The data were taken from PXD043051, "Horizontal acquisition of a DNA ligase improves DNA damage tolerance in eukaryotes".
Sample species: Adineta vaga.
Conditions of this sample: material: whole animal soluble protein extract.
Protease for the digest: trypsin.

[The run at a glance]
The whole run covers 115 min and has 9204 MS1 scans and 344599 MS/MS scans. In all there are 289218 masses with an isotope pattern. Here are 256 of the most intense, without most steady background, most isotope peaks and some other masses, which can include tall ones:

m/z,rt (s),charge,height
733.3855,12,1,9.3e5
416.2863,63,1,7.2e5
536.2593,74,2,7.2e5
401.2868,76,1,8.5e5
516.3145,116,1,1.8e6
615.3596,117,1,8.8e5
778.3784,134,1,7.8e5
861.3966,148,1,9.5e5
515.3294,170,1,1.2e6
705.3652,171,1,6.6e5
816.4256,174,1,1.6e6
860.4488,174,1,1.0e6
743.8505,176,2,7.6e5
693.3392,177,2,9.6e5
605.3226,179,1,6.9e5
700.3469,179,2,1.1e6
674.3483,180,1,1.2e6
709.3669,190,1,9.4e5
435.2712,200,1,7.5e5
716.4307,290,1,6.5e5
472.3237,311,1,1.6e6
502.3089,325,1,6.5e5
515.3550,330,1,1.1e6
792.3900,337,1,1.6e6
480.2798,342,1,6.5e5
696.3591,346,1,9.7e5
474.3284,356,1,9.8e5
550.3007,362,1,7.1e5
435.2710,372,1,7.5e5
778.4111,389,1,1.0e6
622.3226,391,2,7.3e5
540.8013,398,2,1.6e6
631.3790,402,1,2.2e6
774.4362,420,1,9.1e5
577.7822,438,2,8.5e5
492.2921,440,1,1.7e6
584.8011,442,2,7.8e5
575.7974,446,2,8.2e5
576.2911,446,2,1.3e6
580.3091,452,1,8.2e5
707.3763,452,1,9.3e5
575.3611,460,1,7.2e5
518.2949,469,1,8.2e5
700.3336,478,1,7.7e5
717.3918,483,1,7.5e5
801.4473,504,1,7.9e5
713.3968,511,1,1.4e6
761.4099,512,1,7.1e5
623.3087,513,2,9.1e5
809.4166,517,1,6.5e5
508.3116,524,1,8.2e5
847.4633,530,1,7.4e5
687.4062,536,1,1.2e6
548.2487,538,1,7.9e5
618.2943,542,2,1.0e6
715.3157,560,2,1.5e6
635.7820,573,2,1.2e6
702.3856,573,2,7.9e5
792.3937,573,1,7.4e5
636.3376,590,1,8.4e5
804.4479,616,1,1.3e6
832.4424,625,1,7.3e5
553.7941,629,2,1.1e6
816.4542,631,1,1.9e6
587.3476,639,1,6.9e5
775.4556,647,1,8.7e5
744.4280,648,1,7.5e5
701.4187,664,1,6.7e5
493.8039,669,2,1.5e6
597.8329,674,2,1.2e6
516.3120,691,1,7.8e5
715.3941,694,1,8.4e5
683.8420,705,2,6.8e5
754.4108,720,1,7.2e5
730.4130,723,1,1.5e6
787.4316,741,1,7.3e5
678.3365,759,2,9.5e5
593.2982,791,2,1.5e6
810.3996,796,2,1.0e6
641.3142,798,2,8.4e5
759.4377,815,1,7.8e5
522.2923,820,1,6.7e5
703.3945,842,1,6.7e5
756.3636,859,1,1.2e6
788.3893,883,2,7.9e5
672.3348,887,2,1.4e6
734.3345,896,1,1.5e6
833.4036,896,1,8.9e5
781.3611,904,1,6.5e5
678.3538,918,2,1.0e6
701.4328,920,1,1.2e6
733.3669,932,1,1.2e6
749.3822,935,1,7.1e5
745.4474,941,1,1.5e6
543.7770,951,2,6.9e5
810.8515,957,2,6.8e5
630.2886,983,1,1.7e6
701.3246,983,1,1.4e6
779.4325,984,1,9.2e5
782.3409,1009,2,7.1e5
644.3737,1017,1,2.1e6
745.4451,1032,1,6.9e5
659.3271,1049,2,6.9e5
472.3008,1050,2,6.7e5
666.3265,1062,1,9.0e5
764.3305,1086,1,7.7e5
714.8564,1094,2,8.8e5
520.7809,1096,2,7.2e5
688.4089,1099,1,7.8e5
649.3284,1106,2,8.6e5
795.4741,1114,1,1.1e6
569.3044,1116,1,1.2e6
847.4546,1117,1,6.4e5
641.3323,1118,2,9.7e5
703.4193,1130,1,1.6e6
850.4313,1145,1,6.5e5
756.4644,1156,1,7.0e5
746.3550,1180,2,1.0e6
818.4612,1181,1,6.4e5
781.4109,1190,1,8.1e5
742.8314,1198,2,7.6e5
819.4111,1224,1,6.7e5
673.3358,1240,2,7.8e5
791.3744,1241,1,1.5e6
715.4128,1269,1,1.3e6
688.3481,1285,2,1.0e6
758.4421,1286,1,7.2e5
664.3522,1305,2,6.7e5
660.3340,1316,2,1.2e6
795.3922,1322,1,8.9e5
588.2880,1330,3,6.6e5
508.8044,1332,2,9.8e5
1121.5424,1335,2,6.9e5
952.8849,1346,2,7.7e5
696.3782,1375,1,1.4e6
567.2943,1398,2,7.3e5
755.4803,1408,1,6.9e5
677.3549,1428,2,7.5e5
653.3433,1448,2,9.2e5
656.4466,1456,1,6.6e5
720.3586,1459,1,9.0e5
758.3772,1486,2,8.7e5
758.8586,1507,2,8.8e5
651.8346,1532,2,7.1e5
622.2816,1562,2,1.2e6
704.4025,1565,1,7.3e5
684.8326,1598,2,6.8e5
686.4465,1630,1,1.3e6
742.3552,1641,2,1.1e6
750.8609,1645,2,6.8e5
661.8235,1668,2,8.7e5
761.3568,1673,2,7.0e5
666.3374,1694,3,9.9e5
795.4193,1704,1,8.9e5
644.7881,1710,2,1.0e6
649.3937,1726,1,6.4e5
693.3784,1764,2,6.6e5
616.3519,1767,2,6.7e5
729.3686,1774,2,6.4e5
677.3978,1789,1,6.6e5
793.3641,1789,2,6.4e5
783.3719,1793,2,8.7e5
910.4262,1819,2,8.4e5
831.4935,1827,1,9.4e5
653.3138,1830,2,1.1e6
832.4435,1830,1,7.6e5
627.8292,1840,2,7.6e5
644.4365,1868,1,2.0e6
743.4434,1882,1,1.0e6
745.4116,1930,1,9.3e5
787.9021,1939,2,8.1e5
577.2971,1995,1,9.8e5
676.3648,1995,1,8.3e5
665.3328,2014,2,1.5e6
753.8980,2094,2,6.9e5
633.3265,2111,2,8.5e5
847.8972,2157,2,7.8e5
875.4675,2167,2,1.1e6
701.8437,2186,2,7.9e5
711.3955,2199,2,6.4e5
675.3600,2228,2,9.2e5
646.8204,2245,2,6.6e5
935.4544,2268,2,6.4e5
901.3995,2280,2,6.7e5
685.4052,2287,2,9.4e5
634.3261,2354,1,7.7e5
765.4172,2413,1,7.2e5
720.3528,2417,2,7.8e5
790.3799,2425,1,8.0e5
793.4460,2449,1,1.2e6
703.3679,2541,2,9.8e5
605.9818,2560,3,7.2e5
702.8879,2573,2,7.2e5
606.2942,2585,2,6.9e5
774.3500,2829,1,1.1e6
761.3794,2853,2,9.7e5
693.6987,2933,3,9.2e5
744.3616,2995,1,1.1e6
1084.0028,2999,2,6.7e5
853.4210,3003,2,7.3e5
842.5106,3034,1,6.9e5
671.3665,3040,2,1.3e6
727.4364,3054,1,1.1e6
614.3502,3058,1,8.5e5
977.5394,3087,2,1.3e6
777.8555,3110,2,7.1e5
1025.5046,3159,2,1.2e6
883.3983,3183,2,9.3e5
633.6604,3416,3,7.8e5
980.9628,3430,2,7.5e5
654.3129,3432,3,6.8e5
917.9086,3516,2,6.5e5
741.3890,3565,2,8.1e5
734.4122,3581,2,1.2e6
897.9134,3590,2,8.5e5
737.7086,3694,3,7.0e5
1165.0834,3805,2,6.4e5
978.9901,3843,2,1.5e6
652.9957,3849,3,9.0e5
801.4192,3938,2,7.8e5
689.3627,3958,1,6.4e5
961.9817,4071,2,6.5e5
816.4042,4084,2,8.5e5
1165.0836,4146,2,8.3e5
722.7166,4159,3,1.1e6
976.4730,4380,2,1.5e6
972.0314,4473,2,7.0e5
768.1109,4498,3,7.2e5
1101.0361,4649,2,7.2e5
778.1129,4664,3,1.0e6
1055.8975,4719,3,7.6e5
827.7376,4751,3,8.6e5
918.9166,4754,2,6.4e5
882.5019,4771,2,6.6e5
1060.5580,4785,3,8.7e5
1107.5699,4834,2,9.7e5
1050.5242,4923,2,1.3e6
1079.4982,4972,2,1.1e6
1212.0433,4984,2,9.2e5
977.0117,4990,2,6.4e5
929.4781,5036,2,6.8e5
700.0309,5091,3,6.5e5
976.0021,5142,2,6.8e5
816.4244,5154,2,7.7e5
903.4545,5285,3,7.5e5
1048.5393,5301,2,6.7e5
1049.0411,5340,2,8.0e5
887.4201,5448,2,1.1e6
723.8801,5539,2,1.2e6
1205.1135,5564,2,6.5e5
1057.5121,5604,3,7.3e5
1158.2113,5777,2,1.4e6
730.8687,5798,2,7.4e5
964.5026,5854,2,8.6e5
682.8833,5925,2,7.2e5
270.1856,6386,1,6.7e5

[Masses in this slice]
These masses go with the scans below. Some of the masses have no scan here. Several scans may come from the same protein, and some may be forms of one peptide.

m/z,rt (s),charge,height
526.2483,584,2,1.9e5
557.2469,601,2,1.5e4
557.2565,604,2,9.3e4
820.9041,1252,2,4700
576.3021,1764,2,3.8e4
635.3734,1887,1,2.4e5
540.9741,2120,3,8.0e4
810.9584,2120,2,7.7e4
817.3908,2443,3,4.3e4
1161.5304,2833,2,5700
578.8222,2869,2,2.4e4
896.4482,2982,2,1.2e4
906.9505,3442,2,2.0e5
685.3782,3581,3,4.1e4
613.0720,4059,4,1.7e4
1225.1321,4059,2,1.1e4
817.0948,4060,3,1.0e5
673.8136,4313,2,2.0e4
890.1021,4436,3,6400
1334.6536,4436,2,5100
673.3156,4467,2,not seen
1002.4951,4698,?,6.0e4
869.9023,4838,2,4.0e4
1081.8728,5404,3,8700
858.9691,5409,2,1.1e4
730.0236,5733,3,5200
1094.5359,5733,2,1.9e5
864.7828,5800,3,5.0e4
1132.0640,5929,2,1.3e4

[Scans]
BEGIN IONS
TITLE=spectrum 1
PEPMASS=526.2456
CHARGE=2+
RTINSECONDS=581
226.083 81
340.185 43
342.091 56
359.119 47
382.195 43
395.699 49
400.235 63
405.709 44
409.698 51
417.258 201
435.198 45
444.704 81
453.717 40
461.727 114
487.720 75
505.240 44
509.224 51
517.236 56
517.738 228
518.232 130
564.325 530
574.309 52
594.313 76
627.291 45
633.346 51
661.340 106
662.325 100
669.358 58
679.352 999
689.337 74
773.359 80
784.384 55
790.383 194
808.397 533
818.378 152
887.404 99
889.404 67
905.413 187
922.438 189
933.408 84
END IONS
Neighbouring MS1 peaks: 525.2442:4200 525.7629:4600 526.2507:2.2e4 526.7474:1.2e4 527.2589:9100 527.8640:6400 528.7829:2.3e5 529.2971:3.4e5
Annotated peaks:
* 226.083 = b2-H2O
* 340.185 = y5++
* 359.119 = internal NED
* 395.699 = y6-H2O++
* 400.235 = y3-NH3
* 417.258 = y3
* 461.727 = y7++
* 505.240 = internal DFNK
* 517.236 = parent-H2O++
* 564.325 = y4
* 661.340 = y5-H2O
* 662.325 = y5-NH3
* 679.352 = y5
* 790.383 = y6-H2O
* 808.397 = y6
* 905.413 = y7-NH3
* 922.438 = y7
Peptide call: [Acetyl]-SNEDFNKR - secure

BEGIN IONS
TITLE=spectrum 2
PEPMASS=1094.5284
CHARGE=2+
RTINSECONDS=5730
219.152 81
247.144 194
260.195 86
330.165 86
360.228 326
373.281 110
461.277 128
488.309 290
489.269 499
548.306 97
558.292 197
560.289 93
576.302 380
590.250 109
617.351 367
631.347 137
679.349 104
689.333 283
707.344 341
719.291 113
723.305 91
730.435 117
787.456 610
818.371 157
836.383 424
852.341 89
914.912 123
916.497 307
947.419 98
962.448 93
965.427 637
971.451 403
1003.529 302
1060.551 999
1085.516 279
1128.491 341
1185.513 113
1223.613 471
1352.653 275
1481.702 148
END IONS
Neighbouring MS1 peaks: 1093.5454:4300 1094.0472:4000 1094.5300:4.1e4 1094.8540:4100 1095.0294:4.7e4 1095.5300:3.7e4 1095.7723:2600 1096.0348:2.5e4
Annotated peaks:
* 219.152 = a2
* 247.144 = b2
* 260.195 = y2
* 330.165 = internal LES
* 360.228 = b3
* 373.281 = y3
* 461.277 = a4
* 488.309 = y4
* 489.269 = b4
* 548.306 = a5
* 558.292 = b5-H2O
* 576.302 = b5
* 617.351 = y5
* 679.349 = a6
* 689.333 = b6-H2O
* 707.344 = b6
* 730.435 = y6
* 787.456 = y7
* 818.371 = b7-H2O
* 836.383 = b7
* 914.912 = y16++
* 916.497 = y8
* 947.419 = b8-H2O
* 962.448 = y17-H2O++
* 965.427 = b8
* 971.451 = y17++
* 1003.529 = y9
* 1060.551 = y10
* 1085.516 = parent-H2O++
* 1128.491 = b9
* 1185.513 = b10
* 1223.613 = y11
* 1352.653 = y12
* 1481.702 = y13
Peptide call: FVLESMEEYGSEGLEDLLK - secure

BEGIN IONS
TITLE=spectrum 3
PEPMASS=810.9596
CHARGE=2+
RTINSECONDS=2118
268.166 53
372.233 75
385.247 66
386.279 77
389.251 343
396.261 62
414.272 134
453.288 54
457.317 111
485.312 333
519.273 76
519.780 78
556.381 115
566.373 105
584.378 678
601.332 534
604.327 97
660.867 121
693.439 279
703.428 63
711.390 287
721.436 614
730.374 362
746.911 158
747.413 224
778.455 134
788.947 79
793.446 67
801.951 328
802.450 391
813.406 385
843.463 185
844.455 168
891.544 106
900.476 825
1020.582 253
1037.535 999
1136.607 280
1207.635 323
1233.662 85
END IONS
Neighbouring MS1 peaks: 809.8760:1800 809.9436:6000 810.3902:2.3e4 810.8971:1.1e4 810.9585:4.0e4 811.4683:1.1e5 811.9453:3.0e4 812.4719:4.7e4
Annotated peaks: none made
Peptide call: not identified

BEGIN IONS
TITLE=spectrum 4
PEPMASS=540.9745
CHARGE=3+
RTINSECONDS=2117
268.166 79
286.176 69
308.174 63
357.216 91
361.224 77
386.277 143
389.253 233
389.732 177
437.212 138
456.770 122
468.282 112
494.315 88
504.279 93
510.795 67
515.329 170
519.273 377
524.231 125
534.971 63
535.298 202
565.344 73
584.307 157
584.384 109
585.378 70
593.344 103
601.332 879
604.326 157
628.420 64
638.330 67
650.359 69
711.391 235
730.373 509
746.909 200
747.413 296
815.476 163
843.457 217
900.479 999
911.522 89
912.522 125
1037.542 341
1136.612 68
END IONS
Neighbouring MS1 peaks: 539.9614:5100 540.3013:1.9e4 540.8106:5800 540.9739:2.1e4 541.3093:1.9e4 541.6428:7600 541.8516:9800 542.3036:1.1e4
Annotated peaks: none made
Peptide call: none found

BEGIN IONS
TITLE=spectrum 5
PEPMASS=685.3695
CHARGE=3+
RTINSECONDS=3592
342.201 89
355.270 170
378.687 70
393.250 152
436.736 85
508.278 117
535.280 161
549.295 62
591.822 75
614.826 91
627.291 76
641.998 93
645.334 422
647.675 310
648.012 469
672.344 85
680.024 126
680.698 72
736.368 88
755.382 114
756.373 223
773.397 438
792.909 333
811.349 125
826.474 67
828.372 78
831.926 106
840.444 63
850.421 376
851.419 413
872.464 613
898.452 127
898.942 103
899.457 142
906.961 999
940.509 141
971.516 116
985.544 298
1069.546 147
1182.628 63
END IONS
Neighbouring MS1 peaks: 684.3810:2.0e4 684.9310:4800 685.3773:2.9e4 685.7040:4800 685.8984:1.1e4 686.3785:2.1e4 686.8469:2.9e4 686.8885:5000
Annotated peaks:
* 342.201 = internal VD[Methyl]L
* 378.687 = y6-NH3++
* 393.250 = y3
* 436.736 = y7++
* 508.278 = y4
* 535.280 = b9++
* 549.295 = y9-NH3++
* 591.822 = b10++
* 614.826 = y10++
* 645.334 = y5
* 647.675 = y16+++
* 648.012 = y16+++ isotope
* 736.368 = y12++
* 755.382 = y6-H2O
* 756.373 = y6-NH3
* 773.397 = y6
* 792.909 = y13++
* 826.474 = b7
* 872.464 = y7
* 898.452 = y15-NH3++
* 906.961 = y15++
* 940.509 = b8
* 985.544 = y8
* 1069.546 = b9
* 1182.628 = b10
Peptide call: LKVD[Methyl]LENNELVQHDFVK - uncertain or LK[Methyl]VDLENNELVQHDFVK - outside chance

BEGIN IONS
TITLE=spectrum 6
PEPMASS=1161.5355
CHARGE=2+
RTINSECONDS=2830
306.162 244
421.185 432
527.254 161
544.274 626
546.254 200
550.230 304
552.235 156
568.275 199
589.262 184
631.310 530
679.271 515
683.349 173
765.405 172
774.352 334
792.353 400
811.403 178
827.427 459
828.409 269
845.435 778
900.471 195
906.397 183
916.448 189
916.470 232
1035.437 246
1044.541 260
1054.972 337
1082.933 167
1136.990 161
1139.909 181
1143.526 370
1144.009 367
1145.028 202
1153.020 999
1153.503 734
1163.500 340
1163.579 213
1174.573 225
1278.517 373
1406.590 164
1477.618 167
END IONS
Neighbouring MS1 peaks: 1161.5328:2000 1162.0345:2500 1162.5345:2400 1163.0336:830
Annotated peaks:
* 306.162 = y2
* 421.185 = y3
* 527.254 = b5-NH3
* 544.274 = b5
* 550.230 = y4
* 631.310 = b6
* 679.271 = y5
* 774.352 = y6-H2O
* 792.353 = y6
* 827.427 = b8-H2O
* 828.409 = b8-NH3
* 845.435 = b8
* 906.397 = y7
* 916.470 = b9
* 1035.437 = y8
* 1044.541 = b10
* 1153.020 = parent-NH3++
* 1278.517 = y10
* 1406.590 = y11
* 1477.618 = y12
Peptide call: LTSNQSTLAQENENLEEDMR - secure

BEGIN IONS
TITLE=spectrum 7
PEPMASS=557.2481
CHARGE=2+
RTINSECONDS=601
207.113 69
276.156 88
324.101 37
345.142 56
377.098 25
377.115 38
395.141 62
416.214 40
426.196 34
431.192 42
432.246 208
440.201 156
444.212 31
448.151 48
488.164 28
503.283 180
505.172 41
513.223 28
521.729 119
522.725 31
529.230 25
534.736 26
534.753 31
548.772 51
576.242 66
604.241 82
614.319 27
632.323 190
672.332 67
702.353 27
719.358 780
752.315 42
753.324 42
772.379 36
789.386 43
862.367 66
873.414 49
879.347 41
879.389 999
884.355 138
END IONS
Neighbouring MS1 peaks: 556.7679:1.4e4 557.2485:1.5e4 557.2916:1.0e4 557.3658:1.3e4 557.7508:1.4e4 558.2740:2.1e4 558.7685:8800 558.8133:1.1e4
Annotated peaks:
* 207.113 = a2
* 276.156 = y2
* 324.101 = internal YC[Carbamidomethyl]
* 345.142 = internal SEAG
* 377.115 = internal C[Carbamidomethyl]SE
* 395.141 = b3
* 431.192 = y8-H2O++
* 432.246 = y4
* 440.201 = y8++
* 448.151 = internal C[Carbamidomethyl]SEA
* 503.283 = y5
* 521.729 = y9++
* 614.319 = y6-H2O
* 632.323 = y6
* 719.358 = y7
* 862.367 = y8-NH3
* 879.389 = y8
Peptide call: AYC[Carbamidomethyl]SEAGVEK - secure

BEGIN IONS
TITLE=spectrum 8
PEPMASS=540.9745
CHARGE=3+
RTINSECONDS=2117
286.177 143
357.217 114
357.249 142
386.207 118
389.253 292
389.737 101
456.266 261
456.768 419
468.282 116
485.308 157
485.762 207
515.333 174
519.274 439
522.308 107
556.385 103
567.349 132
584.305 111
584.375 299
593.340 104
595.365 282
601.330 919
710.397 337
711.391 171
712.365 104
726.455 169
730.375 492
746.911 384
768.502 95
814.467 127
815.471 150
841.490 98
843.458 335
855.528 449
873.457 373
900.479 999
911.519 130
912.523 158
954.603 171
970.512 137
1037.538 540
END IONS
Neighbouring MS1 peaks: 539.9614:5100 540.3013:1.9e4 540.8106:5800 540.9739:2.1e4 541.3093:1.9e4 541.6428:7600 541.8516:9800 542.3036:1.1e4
Annotated peaks: none made
Peptide call: unidentified

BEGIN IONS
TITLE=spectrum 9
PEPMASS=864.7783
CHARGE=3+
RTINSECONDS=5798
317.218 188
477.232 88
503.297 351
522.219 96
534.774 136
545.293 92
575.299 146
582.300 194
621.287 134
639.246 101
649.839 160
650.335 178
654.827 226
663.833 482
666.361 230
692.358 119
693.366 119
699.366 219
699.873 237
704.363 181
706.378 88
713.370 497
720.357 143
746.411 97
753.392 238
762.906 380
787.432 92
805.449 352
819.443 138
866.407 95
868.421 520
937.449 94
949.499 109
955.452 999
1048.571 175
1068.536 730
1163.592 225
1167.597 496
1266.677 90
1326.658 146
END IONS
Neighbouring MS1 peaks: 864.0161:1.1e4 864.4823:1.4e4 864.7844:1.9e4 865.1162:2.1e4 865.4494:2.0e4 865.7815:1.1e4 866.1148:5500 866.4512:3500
Annotated peaks:
* 317.218 = y3
* 477.232 = internal N[Deamidated]TFL
* 503.297 = y4
* 534.774 = y9++
* 545.293 = b5
* 575.299 = y10-H2O++
* 582.300 = b11++
* 654.827 = b12-H2O++
* 663.833 = b12++
* 666.361 = y5
* 692.358 = b6
* 704.363 = b13-H2O++
* 713.370 = b13++
* 753.392 = y6
* 762.906 = b14++
* 787.432 = b7-H2O
* 805.449 = b7
* 819.443 = b15++
* 868.421 = y7
* 937.449 = y8-H2O
* 949.499 = b9
* 955.452 = y8
* 1048.571 = b10
* 1068.536 = y9
* 1163.592 = b11
* 1167.597 = y10
* 1266.677 = y11
* 1326.658 = b12
Peptide call: SLKN[Deamidated]TFLSGVDYVVISDSYWLGK - probable

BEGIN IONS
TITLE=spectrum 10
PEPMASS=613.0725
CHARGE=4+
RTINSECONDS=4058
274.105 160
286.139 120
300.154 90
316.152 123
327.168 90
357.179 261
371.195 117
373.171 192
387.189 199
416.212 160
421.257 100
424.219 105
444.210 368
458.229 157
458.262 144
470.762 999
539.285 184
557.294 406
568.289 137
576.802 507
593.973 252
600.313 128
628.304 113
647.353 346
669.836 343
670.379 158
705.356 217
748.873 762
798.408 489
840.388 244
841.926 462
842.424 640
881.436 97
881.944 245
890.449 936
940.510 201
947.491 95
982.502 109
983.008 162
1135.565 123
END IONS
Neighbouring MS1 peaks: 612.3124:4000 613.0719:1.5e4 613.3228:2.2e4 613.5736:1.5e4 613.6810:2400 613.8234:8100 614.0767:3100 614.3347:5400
Annotated peaks:
* 274.105 = internal SDA
* 286.139 = internal DAV
* 316.152 = b3
* 357.179 = internal DAVA
* 371.195 = internal PSVS
* 373.171 = internal SDAV
* 387.189 = b4
* 421.257 = y3
* 470.762 = y7++
* 539.285 = b6-H2O
* 557.294 = b6
* 568.289 = y9-NH3++
* 576.802 = y9++
* 593.973 = y15+++
* 647.353 = y5
* 669.836 = y10++
* 670.379 = b7
* 705.356 = y11++
* 748.873 = y12++
* 798.408 = y13++
* 841.926 = y14++
* 842.424 = y14++ isotope
* 881.436 = y15-H2O++
* 881.944 = y15-NH3++
* 890.449 = y15++
* 940.510 = y7
* 982.502 = y17++
* 983.008 = y17++ isotope
* 1135.565 = y9-NH3
Peptide call: LSDAVAIPSVSAWPDHRPEVFR - secure

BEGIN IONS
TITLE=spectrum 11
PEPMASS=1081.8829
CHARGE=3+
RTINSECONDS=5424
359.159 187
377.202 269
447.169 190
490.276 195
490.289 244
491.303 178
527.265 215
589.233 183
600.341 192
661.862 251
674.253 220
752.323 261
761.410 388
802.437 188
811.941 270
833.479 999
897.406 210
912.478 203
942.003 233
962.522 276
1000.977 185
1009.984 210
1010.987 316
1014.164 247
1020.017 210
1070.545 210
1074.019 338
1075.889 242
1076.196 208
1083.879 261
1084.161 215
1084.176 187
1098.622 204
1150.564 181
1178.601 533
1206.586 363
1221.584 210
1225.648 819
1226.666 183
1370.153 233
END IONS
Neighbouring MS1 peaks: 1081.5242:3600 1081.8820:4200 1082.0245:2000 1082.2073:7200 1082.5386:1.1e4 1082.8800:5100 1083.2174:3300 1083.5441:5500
Annotated peaks:
* 359.159 = internal VSDG
* 377.202 = y3
* 490.289 = y4
* 661.862 = b12++
* 761.410 = b14++
* 802.437 = b15-NH3++
* 833.479 = y7
* 962.522 = y8
* 1000.977 = y18-H2O++
* 1009.984 = y18++
* 1074.019 = y19++
* 1075.889 = parent-H2O+++
* 1076.196 = parent-NH3+++
* 1178.601 = y10
* 1225.648 = b11
Peptide call: TVVIYGHLDVQPAQVSDGWDTEPFVLTEK - probable

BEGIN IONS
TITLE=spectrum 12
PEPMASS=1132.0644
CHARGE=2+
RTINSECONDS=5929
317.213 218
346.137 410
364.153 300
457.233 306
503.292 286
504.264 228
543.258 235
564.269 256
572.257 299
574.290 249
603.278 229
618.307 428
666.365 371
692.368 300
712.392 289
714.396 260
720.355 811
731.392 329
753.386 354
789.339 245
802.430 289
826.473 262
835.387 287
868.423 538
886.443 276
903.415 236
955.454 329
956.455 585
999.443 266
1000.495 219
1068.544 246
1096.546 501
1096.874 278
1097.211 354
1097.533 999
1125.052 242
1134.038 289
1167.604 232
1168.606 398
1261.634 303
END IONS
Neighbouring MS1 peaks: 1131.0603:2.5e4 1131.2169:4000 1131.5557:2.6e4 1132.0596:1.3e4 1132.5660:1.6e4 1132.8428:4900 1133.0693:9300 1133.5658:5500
Compared with scan 9, the neutral mass is about 329.20 Da lighter. The peaks in common include that scan's y3, y4, y5, y6, y7, y8, y9 and y10.
Annotated peaks:
* 317.213 = y3
* 346.137 = b3-NH3
* 503.292 = y4
* 603.278 = b6-NH3
* 666.365 = y5
* 753.386 = y6
* 868.423 = y7
* 955.454 = y8
* 1068.544 = y9
* 1096.546 = b10
* 1167.604 = y10
Peptide call: NTFLSGVDYVVISDSYWLGK - probable

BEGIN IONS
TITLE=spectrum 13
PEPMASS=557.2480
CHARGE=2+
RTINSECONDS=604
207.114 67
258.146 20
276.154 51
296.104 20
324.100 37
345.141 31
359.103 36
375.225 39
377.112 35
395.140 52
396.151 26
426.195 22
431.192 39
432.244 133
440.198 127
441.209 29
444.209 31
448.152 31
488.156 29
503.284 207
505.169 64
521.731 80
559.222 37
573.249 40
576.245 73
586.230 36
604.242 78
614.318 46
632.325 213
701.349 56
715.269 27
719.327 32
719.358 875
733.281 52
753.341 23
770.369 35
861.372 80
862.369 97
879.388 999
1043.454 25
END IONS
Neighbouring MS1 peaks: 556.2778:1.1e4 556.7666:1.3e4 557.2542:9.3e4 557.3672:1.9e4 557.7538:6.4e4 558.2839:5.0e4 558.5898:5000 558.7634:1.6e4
Same precursor as scan 7 and at about the same time. The peaks in common include scan 7's y2, y4, y5, y6, y7, y8, y8++ and y9++.
Annotated peaks:
* 207.114 = a2
* 258.146 = y2-H2O
* 276.154 = y2
* 296.104 = internal YC[Carbamidomethyl]-CO
* 324.100 = internal YC[Carbamidomethyl]
* 345.141 = internal SEAG
* 359.103 = internal C[Carbamidomethyl]SE-H2O
* 375.225 = y3
* 377.112 = internal C[Carbamidomethyl]SE
* 395.140 = b3
* 431.192 = y8-H2O++
* 432.244 = y4
* 440.198 = y8++
* 448.152 = internal C[Carbamidomethyl]SEA
* 503.284 = y5
* 521.731 = y9++
* 614.318 = y6-H2O
* 632.325 = y6
* 701.349 = y7-H2O
* 719.358 = y7
* 861.372 = y8-H2O
* 862.369 = y8-NH3
* 879.388 = y8
Peptide call: AYC[Carbamidomethyl]SEAGVEK - secure

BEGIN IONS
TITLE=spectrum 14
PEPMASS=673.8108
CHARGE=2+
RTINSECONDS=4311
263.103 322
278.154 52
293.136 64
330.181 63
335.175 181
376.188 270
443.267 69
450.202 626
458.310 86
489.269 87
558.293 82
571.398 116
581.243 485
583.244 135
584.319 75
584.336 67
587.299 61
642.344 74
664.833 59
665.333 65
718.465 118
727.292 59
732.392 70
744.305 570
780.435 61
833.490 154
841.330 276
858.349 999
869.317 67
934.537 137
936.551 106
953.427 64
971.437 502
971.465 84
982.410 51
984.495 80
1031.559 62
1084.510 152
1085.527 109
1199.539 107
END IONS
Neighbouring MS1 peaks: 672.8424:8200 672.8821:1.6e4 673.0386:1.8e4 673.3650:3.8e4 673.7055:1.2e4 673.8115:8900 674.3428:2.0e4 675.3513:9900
Annotated peaks:
* 263.103 = b2
* 278.154 = y2
* 335.175 = y3
* 376.188 = b3
* 450.202 = y4
* 489.269 = b4
* 581.243 = y5
* 744.305 = y6
* 841.330 = y7-NH3
* 858.349 = y7
* 971.437 = y8
* 1084.510 = y9
* 1199.539 = y10
Peptide call: FDIINYMN[Deamidated]GMK - secure

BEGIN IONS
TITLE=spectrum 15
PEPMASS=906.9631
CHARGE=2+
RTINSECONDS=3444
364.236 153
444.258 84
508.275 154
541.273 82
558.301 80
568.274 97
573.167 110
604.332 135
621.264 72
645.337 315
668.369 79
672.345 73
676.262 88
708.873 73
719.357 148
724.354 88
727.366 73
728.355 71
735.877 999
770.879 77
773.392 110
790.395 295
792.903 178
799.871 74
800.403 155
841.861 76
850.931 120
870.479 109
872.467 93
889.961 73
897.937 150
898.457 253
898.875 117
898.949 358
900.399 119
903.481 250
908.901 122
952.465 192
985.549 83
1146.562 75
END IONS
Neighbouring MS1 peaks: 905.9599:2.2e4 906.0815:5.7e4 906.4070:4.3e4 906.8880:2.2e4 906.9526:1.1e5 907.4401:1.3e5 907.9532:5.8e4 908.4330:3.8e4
Annotated peaks: none made
Peptide call: no peptide assigned

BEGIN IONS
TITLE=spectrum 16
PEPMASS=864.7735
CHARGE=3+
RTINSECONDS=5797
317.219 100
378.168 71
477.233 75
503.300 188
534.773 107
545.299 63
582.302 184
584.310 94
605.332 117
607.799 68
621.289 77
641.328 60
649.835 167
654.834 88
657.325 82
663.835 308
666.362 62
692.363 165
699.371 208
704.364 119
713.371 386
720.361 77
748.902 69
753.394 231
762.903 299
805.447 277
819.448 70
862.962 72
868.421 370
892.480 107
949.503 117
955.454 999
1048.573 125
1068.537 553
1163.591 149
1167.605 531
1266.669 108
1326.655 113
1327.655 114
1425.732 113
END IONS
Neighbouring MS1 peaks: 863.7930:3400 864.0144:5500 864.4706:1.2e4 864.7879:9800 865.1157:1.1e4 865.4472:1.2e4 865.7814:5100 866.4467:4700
The same precursor as scan 9 and at about the same time. The peaks in common include that scan's y5, y6, y7, y8, y9, y9++, y10 and y11.
Annotated peaks:
* 317.219 = y3
* 378.168 = internal VDY
* 477.233 = internal N[Deamidated]TFL
* 503.300 = y4
* 534.773 = y9++
* 545.299 = b5
* 582.302 = b11++
* 584.310 = y10++
* 654.834 = b12-H2O++
* 663.835 = b12++
* 666.362 = y5
* 692.363 = b6
* 704.364 = b13-H2O++
* 713.371 = b13++
* 753.394 = y6
* 762.903 = b14++
* 805.447 = b7
* 819.448 = b15++
* 862.962 = b16++
* 868.421 = y7
* 892.480 = b8
* 949.503 = b9
* 955.454 = y8
* 1048.573 = b10
* 1068.537 = y9
* 1163.591 = b11
* 1167.605 = y10
* 1266.669 = y11
* 1326.655 = b12
* 1327.655 = b12 isotope
* 1425.732 = b13
Peptide call: SLKN[Deamidated]TFLSGVDYVVISDSYWLGK - probable

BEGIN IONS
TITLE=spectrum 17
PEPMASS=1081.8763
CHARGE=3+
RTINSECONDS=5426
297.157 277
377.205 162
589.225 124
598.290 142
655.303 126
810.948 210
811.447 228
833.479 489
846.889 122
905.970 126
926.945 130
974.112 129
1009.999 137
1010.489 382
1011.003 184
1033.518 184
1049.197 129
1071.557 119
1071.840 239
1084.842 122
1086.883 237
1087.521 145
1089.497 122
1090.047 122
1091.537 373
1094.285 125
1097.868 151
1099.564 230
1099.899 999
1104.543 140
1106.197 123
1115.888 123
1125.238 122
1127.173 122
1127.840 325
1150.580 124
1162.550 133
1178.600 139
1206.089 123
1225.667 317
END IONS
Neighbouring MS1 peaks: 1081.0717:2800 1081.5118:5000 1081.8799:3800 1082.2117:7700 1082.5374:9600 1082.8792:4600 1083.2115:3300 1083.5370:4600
Same precursor as scan 11 and at about the same time. The peaks in common include scan 11's b11, y3, y7, y10 and y18++.
Annotated peaks:
* 297.157 = internal QPA
* 377.205 = y3
* 598.290 = internal PAQVSD
* 810.948 = b15++
* 811.447 = b15++ isotope
* 833.479 = y7
* 1009.999 = y18++
* 1033.518 = b19++
* 1178.600 = y10
* 1206.089 = b22++
* 1225.667 = b11
Peptide call: TVVIYGHLDVQPAQVSDGWDTEPFVLTEK - uncertain

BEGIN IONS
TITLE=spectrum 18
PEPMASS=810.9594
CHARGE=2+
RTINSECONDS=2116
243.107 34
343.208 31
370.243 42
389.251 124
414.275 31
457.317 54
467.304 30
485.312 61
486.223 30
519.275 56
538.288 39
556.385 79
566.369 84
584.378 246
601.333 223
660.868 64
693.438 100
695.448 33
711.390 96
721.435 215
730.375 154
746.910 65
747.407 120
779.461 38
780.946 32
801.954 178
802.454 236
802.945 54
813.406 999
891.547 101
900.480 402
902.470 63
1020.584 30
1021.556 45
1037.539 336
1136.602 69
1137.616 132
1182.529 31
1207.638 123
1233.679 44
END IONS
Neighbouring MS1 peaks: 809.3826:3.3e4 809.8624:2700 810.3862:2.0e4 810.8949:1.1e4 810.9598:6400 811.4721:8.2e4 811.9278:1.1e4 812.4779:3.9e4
Annotated peaks: none made
Peptide call: no confident match

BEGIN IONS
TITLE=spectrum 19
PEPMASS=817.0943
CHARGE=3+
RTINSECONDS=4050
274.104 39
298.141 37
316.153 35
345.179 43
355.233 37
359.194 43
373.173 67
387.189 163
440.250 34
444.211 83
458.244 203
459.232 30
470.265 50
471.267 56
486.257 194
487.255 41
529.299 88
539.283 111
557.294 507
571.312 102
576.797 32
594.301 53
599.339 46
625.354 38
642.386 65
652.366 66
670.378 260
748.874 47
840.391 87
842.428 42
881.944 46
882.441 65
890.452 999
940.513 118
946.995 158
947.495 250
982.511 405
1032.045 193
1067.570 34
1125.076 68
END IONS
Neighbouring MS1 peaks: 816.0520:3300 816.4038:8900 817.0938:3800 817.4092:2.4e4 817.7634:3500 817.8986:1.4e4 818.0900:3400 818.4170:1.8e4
Same neutral mass as scan 10, in a different charge state and at about the same time. The peaks in common include scan 10's b4, b6, b7, y7, y9++, y12++, y15++ and y17++.
Annotated peaks:
* 274.104 = internal SDA
* 298.141 = b3-H2O
* 316.153 = b3
* 345.179 = internal SVSA
* 355.233 = internal AVAI
* 359.194 = a4
* 373.173 = internal SDAV
* 387.189 = b4
* 486.257 = b5
* 529.299 = a6
* 539.283 = b6-H2O
* 557.294 = b6
* 576.797 = y9++
* 642.386 = a7
* 652.366 = b7-H2O
* 670.378 = b7
* 748.874 = y12++
* 881.944 = y15-NH3++
* 882.441 = y15-NH3++ isotope
* 890.452 = y15++
* 940.513 = y7
* 946.995 = y16++
* 947.495 = y16++ isotope
* 982.511 = y17++
* 1032.045 = y18++
* 1067.570 = y19++
* 1125.076 = y20++
Peptide call: LSDAVAIPSVSAWPDHRPEVFR - probable

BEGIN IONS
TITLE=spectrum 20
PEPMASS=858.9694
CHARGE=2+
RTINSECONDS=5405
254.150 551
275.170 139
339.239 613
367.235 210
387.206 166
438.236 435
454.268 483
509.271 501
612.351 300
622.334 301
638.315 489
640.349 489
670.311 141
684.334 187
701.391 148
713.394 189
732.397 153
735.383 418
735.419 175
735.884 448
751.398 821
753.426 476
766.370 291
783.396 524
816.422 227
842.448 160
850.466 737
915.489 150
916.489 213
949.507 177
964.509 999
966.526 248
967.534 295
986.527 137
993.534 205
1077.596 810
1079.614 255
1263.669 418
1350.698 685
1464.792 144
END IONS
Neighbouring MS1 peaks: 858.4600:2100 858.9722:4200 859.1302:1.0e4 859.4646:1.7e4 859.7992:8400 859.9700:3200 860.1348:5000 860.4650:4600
Annotated peaks:
* 254.150 = b3
* 275.170 = y2
* 339.239 = a4
* 367.235 = b4
* 438.236 = y3
* 454.268 = b5
* 509.271 = y4
* 612.351 = a6
* 622.334 = b6-H2O
* 638.315 = y5
* 640.349 = b6
* 732.397 = y12++
* 735.419 = b7-H2O
* 751.398 = y6
* 753.426 = b7
* 850.466 = y7
* 949.507 = b9-NH3
* 964.509 = y8
* 966.526 = b9
* 967.534 = b9 isotope
* 1077.596 = y9
* 1079.614 = b10
* 1263.669 = y10
* 1350.698 = y11
Peptide call: GPVISWLNVIEAYQK - secure

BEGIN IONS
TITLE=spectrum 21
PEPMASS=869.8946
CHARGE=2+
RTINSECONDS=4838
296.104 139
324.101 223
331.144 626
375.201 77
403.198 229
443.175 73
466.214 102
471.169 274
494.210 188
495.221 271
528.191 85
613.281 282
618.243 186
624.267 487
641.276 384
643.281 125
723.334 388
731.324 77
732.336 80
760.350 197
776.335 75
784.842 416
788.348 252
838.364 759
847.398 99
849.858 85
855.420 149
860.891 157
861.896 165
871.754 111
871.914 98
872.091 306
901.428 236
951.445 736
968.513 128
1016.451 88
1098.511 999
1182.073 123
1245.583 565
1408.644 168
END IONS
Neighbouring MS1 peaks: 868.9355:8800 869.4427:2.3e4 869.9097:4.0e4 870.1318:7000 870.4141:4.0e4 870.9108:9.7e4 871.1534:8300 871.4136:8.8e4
Annotated peaks:
* 296.104 = internal C[Carbamidomethyl]Y-CO
* 324.101 = internal C[Carbamidomethyl]Y
* 331.144 = b3
* 466.214 = a4
* 471.169 = internal C[Carbamidomethyl]YF
* 494.210 = b4
* 495.221 = y4
* 613.281 = a5
* 618.243 = internal C[Carbamidomethyl]YFF
* 624.267 = y5
* 641.276 = b5
* 723.334 = y6
* 760.350 = a6
* 776.335 = y12-NH3++
* 784.842 = y12++
* 788.348 = b6
* 838.364 = y7
* 860.891 = parent-H2O++
* 901.428 = b7
* 951.445 = y8
* 1016.451 = b8
* 1098.511 = y9
* 1245.583 = y10
* 1408.644 = y11
Peptide call: GIC[Carbamidomethyl]YFFLDVEC[Carbamidomethyl]STK - secure

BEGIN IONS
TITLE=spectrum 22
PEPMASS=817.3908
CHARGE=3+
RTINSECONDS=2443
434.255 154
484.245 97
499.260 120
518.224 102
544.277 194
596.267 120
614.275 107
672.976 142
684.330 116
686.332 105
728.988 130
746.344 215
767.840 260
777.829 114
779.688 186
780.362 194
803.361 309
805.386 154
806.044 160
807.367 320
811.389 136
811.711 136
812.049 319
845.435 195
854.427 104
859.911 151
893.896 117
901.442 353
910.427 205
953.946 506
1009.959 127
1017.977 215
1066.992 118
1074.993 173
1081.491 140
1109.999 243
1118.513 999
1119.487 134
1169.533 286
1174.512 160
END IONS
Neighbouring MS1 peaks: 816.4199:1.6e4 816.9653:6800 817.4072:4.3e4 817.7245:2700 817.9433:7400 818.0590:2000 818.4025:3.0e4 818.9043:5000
Against scan 6, the neutral mass is about 128.09 Da heavier. The peaks in common include that scan's b5 and b8. Shifted by that mass: that scan's y2 to 434.255 (y3 here), y5 to 807.367 (y6 here).
Annotated peaks:
* 434.255 = y3
* 544.277 = b5
* 614.275 = b6-NH3
* 767.840 = y12++
* 779.688 = y20+++
* 803.361 = y13++
* 807.367 = y6
* 811.389 = parent-H2O+++
* 811.711 = parent-NH3+++
* 812.049 = parent-NH3+++ isotope
* 845.435 = b8
* 859.911 = y14++
* 910.427 = y15++
* 953.946 = y16++
* 1017.977 = y17++
* 1074.993 = y18++
* 1109.999 = y19-NH3++
* 1118.513 = y19++
Peptide call: LTSNQSTLAQENENLEEDMRK - secure

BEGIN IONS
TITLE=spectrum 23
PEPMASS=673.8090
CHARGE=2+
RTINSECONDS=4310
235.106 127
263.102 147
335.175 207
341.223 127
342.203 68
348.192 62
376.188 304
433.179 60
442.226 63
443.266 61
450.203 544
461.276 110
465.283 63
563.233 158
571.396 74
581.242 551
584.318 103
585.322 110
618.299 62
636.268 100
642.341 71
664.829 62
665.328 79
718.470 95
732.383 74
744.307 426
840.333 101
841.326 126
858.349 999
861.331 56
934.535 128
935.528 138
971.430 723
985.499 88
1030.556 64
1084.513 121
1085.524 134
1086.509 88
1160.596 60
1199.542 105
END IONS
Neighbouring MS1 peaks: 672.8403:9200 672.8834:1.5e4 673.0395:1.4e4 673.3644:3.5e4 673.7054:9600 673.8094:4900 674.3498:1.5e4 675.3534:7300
Same precursor as scan 14 and at about the same time. Recurring here: scan 14's y3, y4, y5, y6, y7, y8, y9 and y10.
Annotated peaks:
* 235.106 = a2
* 263.102 = b2
* 335.175 = y3
* 342.203 = internal DII
* 348.192 = a3
* 376.188 = b3
* 433.179 = y4-NH3
* 450.203 = y4
* 581.242 = y5
* 744.307 = y6
* 841.326 = y7-NH3
* 858.349 = y7
* 971.430 = y8
* 1084.513 = y9
* 1085.524 = y9 isotope
* 1199.542 = y10
Peptide call: FDIINYMN[Deamidated]GMK - secure

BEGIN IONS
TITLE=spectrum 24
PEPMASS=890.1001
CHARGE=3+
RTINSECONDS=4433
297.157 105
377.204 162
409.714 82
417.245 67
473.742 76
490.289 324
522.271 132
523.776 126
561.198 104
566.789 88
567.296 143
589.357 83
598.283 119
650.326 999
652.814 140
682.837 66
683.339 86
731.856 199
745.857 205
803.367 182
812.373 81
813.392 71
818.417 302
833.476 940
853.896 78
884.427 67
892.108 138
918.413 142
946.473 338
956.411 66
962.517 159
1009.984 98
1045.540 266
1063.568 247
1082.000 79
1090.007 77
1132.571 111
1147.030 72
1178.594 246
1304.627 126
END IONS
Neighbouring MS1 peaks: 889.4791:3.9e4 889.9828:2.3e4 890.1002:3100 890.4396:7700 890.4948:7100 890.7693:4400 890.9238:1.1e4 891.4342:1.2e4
Against scan 11, the neutral mass is about 575.35 Da lighter. Shared peaks include that scan's y3, y4, y7, y8, y10 and y18++. Shifted by that mass, divided by the ion's charge: that scan's b14++ to 473.742 (b9++ here).
Annotated peaks:
* 297.157 = internal QPA
* 377.204 = y3
* 409.714 = b8++
* 417.245 = y7++
* 473.742 = b9++
* 490.289 = y4
* 522.271 = b5
* 523.776 = y9-NH3++
* 566.789 = b11++
* 589.357 = y5
* 598.283 = internal PAQVSD
* 650.326 = b6
* 652.814 = b13++
* 682.837 = y11++
* 683.339 = y11++ isotope
* 745.857 = b14++
* 803.367 = b15++
* 812.373 = y14++
* 818.417 = b8
* 833.476 = y7
* 853.896 = b16++
* 884.427 = parent-NH3+++
* 918.413 = b17++
* 946.473 = b9
* 962.517 = y8
* 1009.984 = y18++
* 1045.540 = b10
* 1063.568 = y9
* 1090.007 = b20++
* 1132.571 = b11
* 1178.594 = y10
* 1304.627 = b13
Peptide call: GHLDVQPAQVSDGWDTEPFVLTEK - secure

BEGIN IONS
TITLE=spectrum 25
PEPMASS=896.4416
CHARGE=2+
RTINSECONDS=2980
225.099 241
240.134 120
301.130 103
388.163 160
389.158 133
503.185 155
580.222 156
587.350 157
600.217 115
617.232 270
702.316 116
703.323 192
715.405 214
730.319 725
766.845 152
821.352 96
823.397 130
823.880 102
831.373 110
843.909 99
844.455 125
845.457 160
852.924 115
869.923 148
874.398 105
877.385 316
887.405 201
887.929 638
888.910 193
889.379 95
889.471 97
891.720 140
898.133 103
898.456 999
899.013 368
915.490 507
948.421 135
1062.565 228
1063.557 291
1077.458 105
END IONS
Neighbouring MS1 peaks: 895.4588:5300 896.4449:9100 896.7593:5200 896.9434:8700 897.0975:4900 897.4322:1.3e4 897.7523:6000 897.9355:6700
Annotated peaks:
* 225.099 = b2
* 301.130 = internal HY
* 388.163 = b3
* 503.185 = b4
* 587.350 = y5
* 617.232 = b5
* 715.405 = y6
* 730.319 = b6
* 766.845 = b13++
* 823.397 = b14++
* 843.909 = y14-H2O++
* 844.455 = y7
* 852.924 = y14++
* 877.385 = b7
* 887.929 = parent-NH3++
* 898.456 = y8-NH3
* 915.490 = y8
* 948.421 = b8
* 1062.565 = y9
* 1077.458 = b9
Peptide call: SHYDNLFAEQVNNIK - secure

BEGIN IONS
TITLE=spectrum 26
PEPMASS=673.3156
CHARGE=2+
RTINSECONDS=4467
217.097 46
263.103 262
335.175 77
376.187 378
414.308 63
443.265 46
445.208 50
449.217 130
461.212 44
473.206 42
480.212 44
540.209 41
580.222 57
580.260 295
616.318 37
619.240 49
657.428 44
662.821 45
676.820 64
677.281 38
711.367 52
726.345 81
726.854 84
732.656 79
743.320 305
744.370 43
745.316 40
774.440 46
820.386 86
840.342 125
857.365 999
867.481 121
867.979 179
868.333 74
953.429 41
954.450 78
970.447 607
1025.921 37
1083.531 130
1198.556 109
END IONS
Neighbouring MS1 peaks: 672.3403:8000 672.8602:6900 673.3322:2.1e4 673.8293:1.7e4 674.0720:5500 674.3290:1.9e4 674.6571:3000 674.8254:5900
Relative to scan 23, this peptide measures about 0.99 Da lighter. Recurring here: scan 23's b2, b3 and y3. Shifted by that mass: scan 23's y4 to 449.217, y5 to 580.260, y6 to 743.320, y7 to 857.365, y8 to 970.447.
Annotated peaks:
* 263.103 = b2
* 335.175 = y3
* 376.187 = b3
* 449.217 = y4
* 580.260 = y5
* 743.320 = y6
* 840.342 = y7-NH3
* 857.365 = y7
* 953.429 = y8-NH3
* 970.447 = y8
* 1083.531 = y9
* 1198.556 = y10
Peptide call: FDIINYMNGMK - secure

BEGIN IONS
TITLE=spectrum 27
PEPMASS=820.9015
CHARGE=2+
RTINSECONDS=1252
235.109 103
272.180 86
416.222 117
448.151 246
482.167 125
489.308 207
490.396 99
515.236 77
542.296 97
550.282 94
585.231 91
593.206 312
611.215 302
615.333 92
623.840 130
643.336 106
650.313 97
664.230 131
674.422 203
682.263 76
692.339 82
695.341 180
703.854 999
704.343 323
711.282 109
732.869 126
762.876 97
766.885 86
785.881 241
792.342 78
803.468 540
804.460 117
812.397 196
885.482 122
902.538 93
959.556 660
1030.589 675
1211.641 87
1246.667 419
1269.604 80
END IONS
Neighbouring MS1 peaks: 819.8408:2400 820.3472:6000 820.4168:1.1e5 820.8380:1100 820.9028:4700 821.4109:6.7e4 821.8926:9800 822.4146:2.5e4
Against scan 7, the neutral mass is about 527.31 Da heavier. Moved by the same mass, divided by the ion's charge: scan 7's y2 to 803.468 (y6 here), y4 to 959.556 (y8 here), y5 to 1030.589 (y9 here), y7 to 1246.667 (y11 here), y8++ to 703.854 (y12++ here).
Annotated peaks:
* 235.109 = b2
* 448.151 = internal C[Carbamidomethyl]SEA
* 482.167 = b4
* 489.308 = y4
* 593.206 = b5-H2O
* 611.215 = b5
* 615.333 = y11-NH3++
* 623.840 = y11++
* 664.230 = b6-H2O
* 674.422 = y5
* 682.263 = b6
* 695.341 = y12-NH3++
* 703.854 = y12++
* 803.468 = y6
* 812.397 = parent-NH3++
* 902.538 = y7
* 959.556 = y8
* 1030.589 = y9
* 1246.667 = y11
Peptide call: AYC[Carbamidomethyl]SEAGVEK[Carbamidomethyl]TIQK - favoured

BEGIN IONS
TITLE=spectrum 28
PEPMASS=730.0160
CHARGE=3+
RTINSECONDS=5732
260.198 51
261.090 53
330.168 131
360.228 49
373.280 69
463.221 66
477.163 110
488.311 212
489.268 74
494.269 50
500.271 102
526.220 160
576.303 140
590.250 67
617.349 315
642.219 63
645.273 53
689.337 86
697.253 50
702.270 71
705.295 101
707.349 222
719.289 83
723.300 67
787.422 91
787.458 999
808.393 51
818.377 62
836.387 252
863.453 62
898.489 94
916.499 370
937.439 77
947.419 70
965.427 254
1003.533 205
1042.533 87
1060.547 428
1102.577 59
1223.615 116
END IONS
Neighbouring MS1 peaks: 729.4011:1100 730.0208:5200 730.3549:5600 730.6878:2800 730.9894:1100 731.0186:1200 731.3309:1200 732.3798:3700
The same neutral mass as scan 2, in a different charge state and at about the same time. Shared peaks include that scan's y3, y4, y5, y7, y8, y9, y10 and y11.
Annotated peaks:
* 260.198 = y2
* 261.090 = internal ME
* 330.168 = internal LES
* 360.228 = b3
* 373.280 = y3
* 477.163 = internal ESME
* 488.311 = y4
* 489.268 = b4
* 576.303 = b5
* 617.349 = y5
* 689.337 = b6-H2O
* 707.349 = b6
* 787.458 = y7
* 808.393 = a7
* 818.377 = b7-H2O
* 836.387 = b7
* 898.489 = y8-H2O
* 916.499 = y8
* 937.439 = a8
* 947.419 = b8-H2O
* 965.427 = b8
* 1003.533 = y9
* 1042.533 = y10-H2O
* 1060.547 = y10
* 1223.615 = y11
Peptide call: FVLESMEEYGSEGLEDLLK - secure

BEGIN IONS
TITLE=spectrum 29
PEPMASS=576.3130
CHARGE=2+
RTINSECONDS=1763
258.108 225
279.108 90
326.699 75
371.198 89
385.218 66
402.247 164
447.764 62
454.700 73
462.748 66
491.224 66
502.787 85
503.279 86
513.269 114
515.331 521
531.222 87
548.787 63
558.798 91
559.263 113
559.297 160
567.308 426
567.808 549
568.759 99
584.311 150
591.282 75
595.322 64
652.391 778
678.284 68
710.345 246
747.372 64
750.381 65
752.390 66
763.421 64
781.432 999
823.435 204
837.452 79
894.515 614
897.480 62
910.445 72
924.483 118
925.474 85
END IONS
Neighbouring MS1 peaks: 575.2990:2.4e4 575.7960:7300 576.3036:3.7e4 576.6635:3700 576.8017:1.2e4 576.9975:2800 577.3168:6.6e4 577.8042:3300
Annotated peaks:
* 258.108 = b2
* 326.699 = y5++
* 371.198 = b3
* 385.218 = y3-NH3
* 402.247 = y3
* 447.764 = y7++
* 502.787 = y8-H2O++
* 503.279 = y8-NH3++
* 515.331 = y4
* 567.308 = parent-H2O++
* 567.808 = parent-NH3++
* 652.391 = y5
* 750.381 = b6
* 763.421 = y6-H2O
* 781.432 = y6
* 894.515 = y7
Peptide call: EQIEHLLNR - secure

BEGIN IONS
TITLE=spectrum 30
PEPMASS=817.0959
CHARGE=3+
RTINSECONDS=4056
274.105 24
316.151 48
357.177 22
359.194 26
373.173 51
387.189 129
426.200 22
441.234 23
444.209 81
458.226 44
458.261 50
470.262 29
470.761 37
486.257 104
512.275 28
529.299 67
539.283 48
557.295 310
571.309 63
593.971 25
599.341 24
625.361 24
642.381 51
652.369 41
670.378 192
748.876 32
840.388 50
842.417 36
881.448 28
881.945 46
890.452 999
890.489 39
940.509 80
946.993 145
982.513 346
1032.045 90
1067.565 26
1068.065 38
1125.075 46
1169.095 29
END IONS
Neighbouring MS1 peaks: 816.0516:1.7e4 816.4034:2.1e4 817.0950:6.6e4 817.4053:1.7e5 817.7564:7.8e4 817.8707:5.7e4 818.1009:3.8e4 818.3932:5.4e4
The same precursor as scan 19 and at about the same time. The peaks in common include scan 19's y7, y12++, y15++, y16++, y17++, y18++, y19++ and y20++.
Annotated peaks:
* 274.105 = internal SDA
* 316.151 = b3
* 357.177 = internal DAVA
* 359.194 = a4
* 373.173 = internal SDAV
* 387.189 = b4
* 458.261 = a5
* 470.761 = y7++
* 486.257 = b5
* 529.299 = a6
* 539.283 = b6-H2O
* 557.295 = b6
* 642.381 = a7
* 652.369 = b7-H2O
* 670.378 = b7
* 748.876 = y12++
* 881.448 = y15-H2O++
* 881.945 = y15-NH3++
* 890.452 = y15++
* 940.509 = y7
* 946.993 = y16++
* 982.513 = y17++
* 1032.045 = y18++
* 1067.565 = y19++
* 1068.065 = y19++ isotope
* 1125.075 = y20++
Peptide call: LSDAVAIPSVSAWPDHRPEVFR - probable

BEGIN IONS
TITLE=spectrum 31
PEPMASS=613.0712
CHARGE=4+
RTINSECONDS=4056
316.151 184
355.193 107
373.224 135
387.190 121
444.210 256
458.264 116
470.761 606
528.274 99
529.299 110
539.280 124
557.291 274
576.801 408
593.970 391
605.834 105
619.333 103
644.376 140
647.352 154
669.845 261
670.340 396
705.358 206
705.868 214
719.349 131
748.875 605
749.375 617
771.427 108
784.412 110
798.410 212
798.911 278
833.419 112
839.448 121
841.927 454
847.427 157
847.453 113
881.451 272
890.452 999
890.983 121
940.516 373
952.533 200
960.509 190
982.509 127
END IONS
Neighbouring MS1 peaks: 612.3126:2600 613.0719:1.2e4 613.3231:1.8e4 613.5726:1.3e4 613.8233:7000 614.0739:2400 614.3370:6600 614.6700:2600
Same precursor as scan 10 and at about the same time. Shared peaks include that scan's y10++, y11++, y12++, y13++, y14++, y15++, y15+++ and y17++.
Annotated peaks:
* 316.151 = b3
* 387.190 = b4
* 470.761 = y7++
* 528.274 = y8++
* 529.299 = a6
* 539.280 = b6-H2O
* 557.291 = b6
* 576.801 = y9++
* 593.970 = y15+++
* 647.352 = y5
* 669.845 = y10++
* 670.340 = y10++ isotope
* 705.358 = y11++
* 748.875 = y12++
* 749.375 = y12++ isotope
* 798.410 = y13++
* 798.911 = y13++ isotope
* 833.419 = y14-NH3++
* 841.927 = y14++
* 881.451 = y15-H2O++
* 890.452 = y15++
* 940.516 = y7
* 982.509 = y17++
Peptide call: LSDAVAIPSVSAWPDHRPEVFR - secure

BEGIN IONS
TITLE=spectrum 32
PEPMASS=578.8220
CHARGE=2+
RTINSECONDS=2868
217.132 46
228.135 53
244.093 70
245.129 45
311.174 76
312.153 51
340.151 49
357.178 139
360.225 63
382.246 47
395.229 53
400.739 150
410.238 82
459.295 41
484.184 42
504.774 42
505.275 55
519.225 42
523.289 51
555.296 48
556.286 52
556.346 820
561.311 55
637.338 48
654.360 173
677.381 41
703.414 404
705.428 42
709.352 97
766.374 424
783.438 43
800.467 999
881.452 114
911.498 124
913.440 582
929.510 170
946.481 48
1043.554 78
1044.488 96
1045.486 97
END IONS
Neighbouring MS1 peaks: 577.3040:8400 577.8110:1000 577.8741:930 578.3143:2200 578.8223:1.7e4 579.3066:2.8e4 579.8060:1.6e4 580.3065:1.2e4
Annotated peaks:
* 228.135 = b2
* 244.093 = internal NE
* 245.129 = internal PF
* 311.174 = internal PVN
* 340.151 = b3-NH3
* 357.178 = b3
* 360.225 = y3
* 400.739 = y7++
* 410.238 = internal PVNV
* 459.295 = y4
* 555.296 = internal PFPVN
* 556.346 = y5
* 654.360 = internal PFPVNV
* 703.414 = y6
* 783.438 = y7-NH3
* 800.467 = y7
* 911.498 = y8-H2O
* 929.510 = y8
* 1043.554 = y9
Peptide call: LNEPFPVNVK - secure

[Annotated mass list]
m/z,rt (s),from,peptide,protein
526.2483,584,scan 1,[Acetyl]-SNEDFNKR,Peptidase M20 dimerisation domain-containing protein (A0A816C1W4)
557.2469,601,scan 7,AYC[Carbamidomethyl]SEAGVEK,a variant or close relative of Peptidase M20 dimerisation domain-containing protein (A0A816C1W4)
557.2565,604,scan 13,AYC[Carbamidomethyl]SEAGVEK,a variant or close relative of Peptidase M20 dimerisation domain-containing protein (A0A816C1W4)
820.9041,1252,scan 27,AYC[Carbamidomethyl]SEAGVEK[Carbamidomethyl]TIQK (uncertain),"a variant or close relative of Peptidase M20 dimerisation domain-containing protein (A0A816C1W4), if the peptide is right"
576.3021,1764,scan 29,EQIEHLLNR,FYVE-type domain-containing protein (A0A814BGL3)
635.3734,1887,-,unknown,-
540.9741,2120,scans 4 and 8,unknown,-
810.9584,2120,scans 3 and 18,unknown,-
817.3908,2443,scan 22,LTSNQSTLAQENENLEEDMRK,FYVE-type domain-containing protein (A0A814BGL3)
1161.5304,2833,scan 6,LTSNQSTLAQENENLEEDMR,FYVE-type domain-containing protein (A0A814BGL3)
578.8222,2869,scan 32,LNEPFPVNVK,Peptidase M20 dimerisation domain-containing protein (A0A816C1W4)
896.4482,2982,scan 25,SHYDNLFAEQVNNIK,FYVE-type domain-containing protein (A0A814BGL3)
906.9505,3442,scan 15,unknown,-
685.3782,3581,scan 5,LKVD[Methyl]LENNELVQHDFVK (only a guess),"FYVE-type domain-containing protein (A0A814BGL3), if the peptide is right"
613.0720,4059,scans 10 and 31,LSDAVAIPSVSAWPDHRPEVFR,Peptidase M20 dimerisation domain-containing protein (A0A816C1W4)
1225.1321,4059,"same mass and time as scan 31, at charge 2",LSDAVAIPSVSAWPDHRPEVFR,Peptidase M20 dimerisation domain-containing protein (A0A816C1W4)
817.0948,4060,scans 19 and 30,LSDAVAIPSVSAWPDHRPEVFR,Peptidase M20 dimerisation domain-containing protein (A0A816C1W4)
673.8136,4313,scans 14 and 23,FDIINYMN[Deamidated]GMK,a variant or close relative of Peptidase M20 dimerisation domain-containing protein (A0A816C1W4)
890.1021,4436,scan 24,GHLDVQPAQVSDGWDTEPFVLTEK,Peptidase M20 dimerisation domain-containing protein (A0A816C1W4)
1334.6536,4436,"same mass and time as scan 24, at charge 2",GHLDVQPAQVSDGWDTEPFVLTEK,Peptidase M20 dimerisation domain-containing protein (A0A816C1W4)
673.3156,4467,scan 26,FDIINYMNGMK,a variant or close relative of Peptidase M20 dimerisation domain-containing protein (A0A816C1W4)
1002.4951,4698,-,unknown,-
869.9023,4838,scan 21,GIC[Carbamidomethyl]YFFLDVEC[Carbamidomethyl]STK,a variant or close relative of Peptidase M20 dimerisation domain-containing protein (A0A816C1W4)
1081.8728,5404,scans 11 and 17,TVVIYGHLDVQPAQVSDGWDTEPFVLTEK,Peptidase M20 dimerisation domain-containing protein (A0A816C1W4)
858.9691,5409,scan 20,GPVISWLNVIEAYQK,Peptidase M20 dimerisation domain-containing protein (A0A816C1W4)
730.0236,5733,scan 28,FVLESMEEYGSEGLEDLLK,Peptidase M20 dimerisation domain-containing protein (A0A816C1W4)
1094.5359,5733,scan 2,FVLESMEEYGSEGLEDLLK,Peptidase M20 dimerisation domain-containing protein (A0A816C1W4)
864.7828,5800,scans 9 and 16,SLKN[Deamidated]TFLSGVDYVVISDSYWLGK,Peptidase M20 dimerisation domain-containing protein (A0A816C1W4)
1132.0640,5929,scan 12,NTFLSGVDYVVISDSYWLGK,Peptidase M20 dimerisation domain-containing protein (A0A816C1W4)

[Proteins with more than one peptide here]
- Scans 1, 2, 7, 9, 10, 11, 12, 13, 14, 16, 19, 20, 21, 23, 24, 26, 28, 30, 31 and 32: 12 peptides of Peptidase M20 dimerisation domain-containing protein (XAT740_LOCUS49855, A0A816C1W4, Adineta ricciae) or of its close relatives. Scans 17 and 27 may belong here too.
- Scans 6, 22, 25 and 29: 4 peptides of FYVE-type domain-containing protein (EDS130_LOCUS11138, A0A814BGL3, Adineta ricciae). These scans cover residues 134-154, 461-475 and 564-572 of its 766 residues. Scan 5 may belong here too.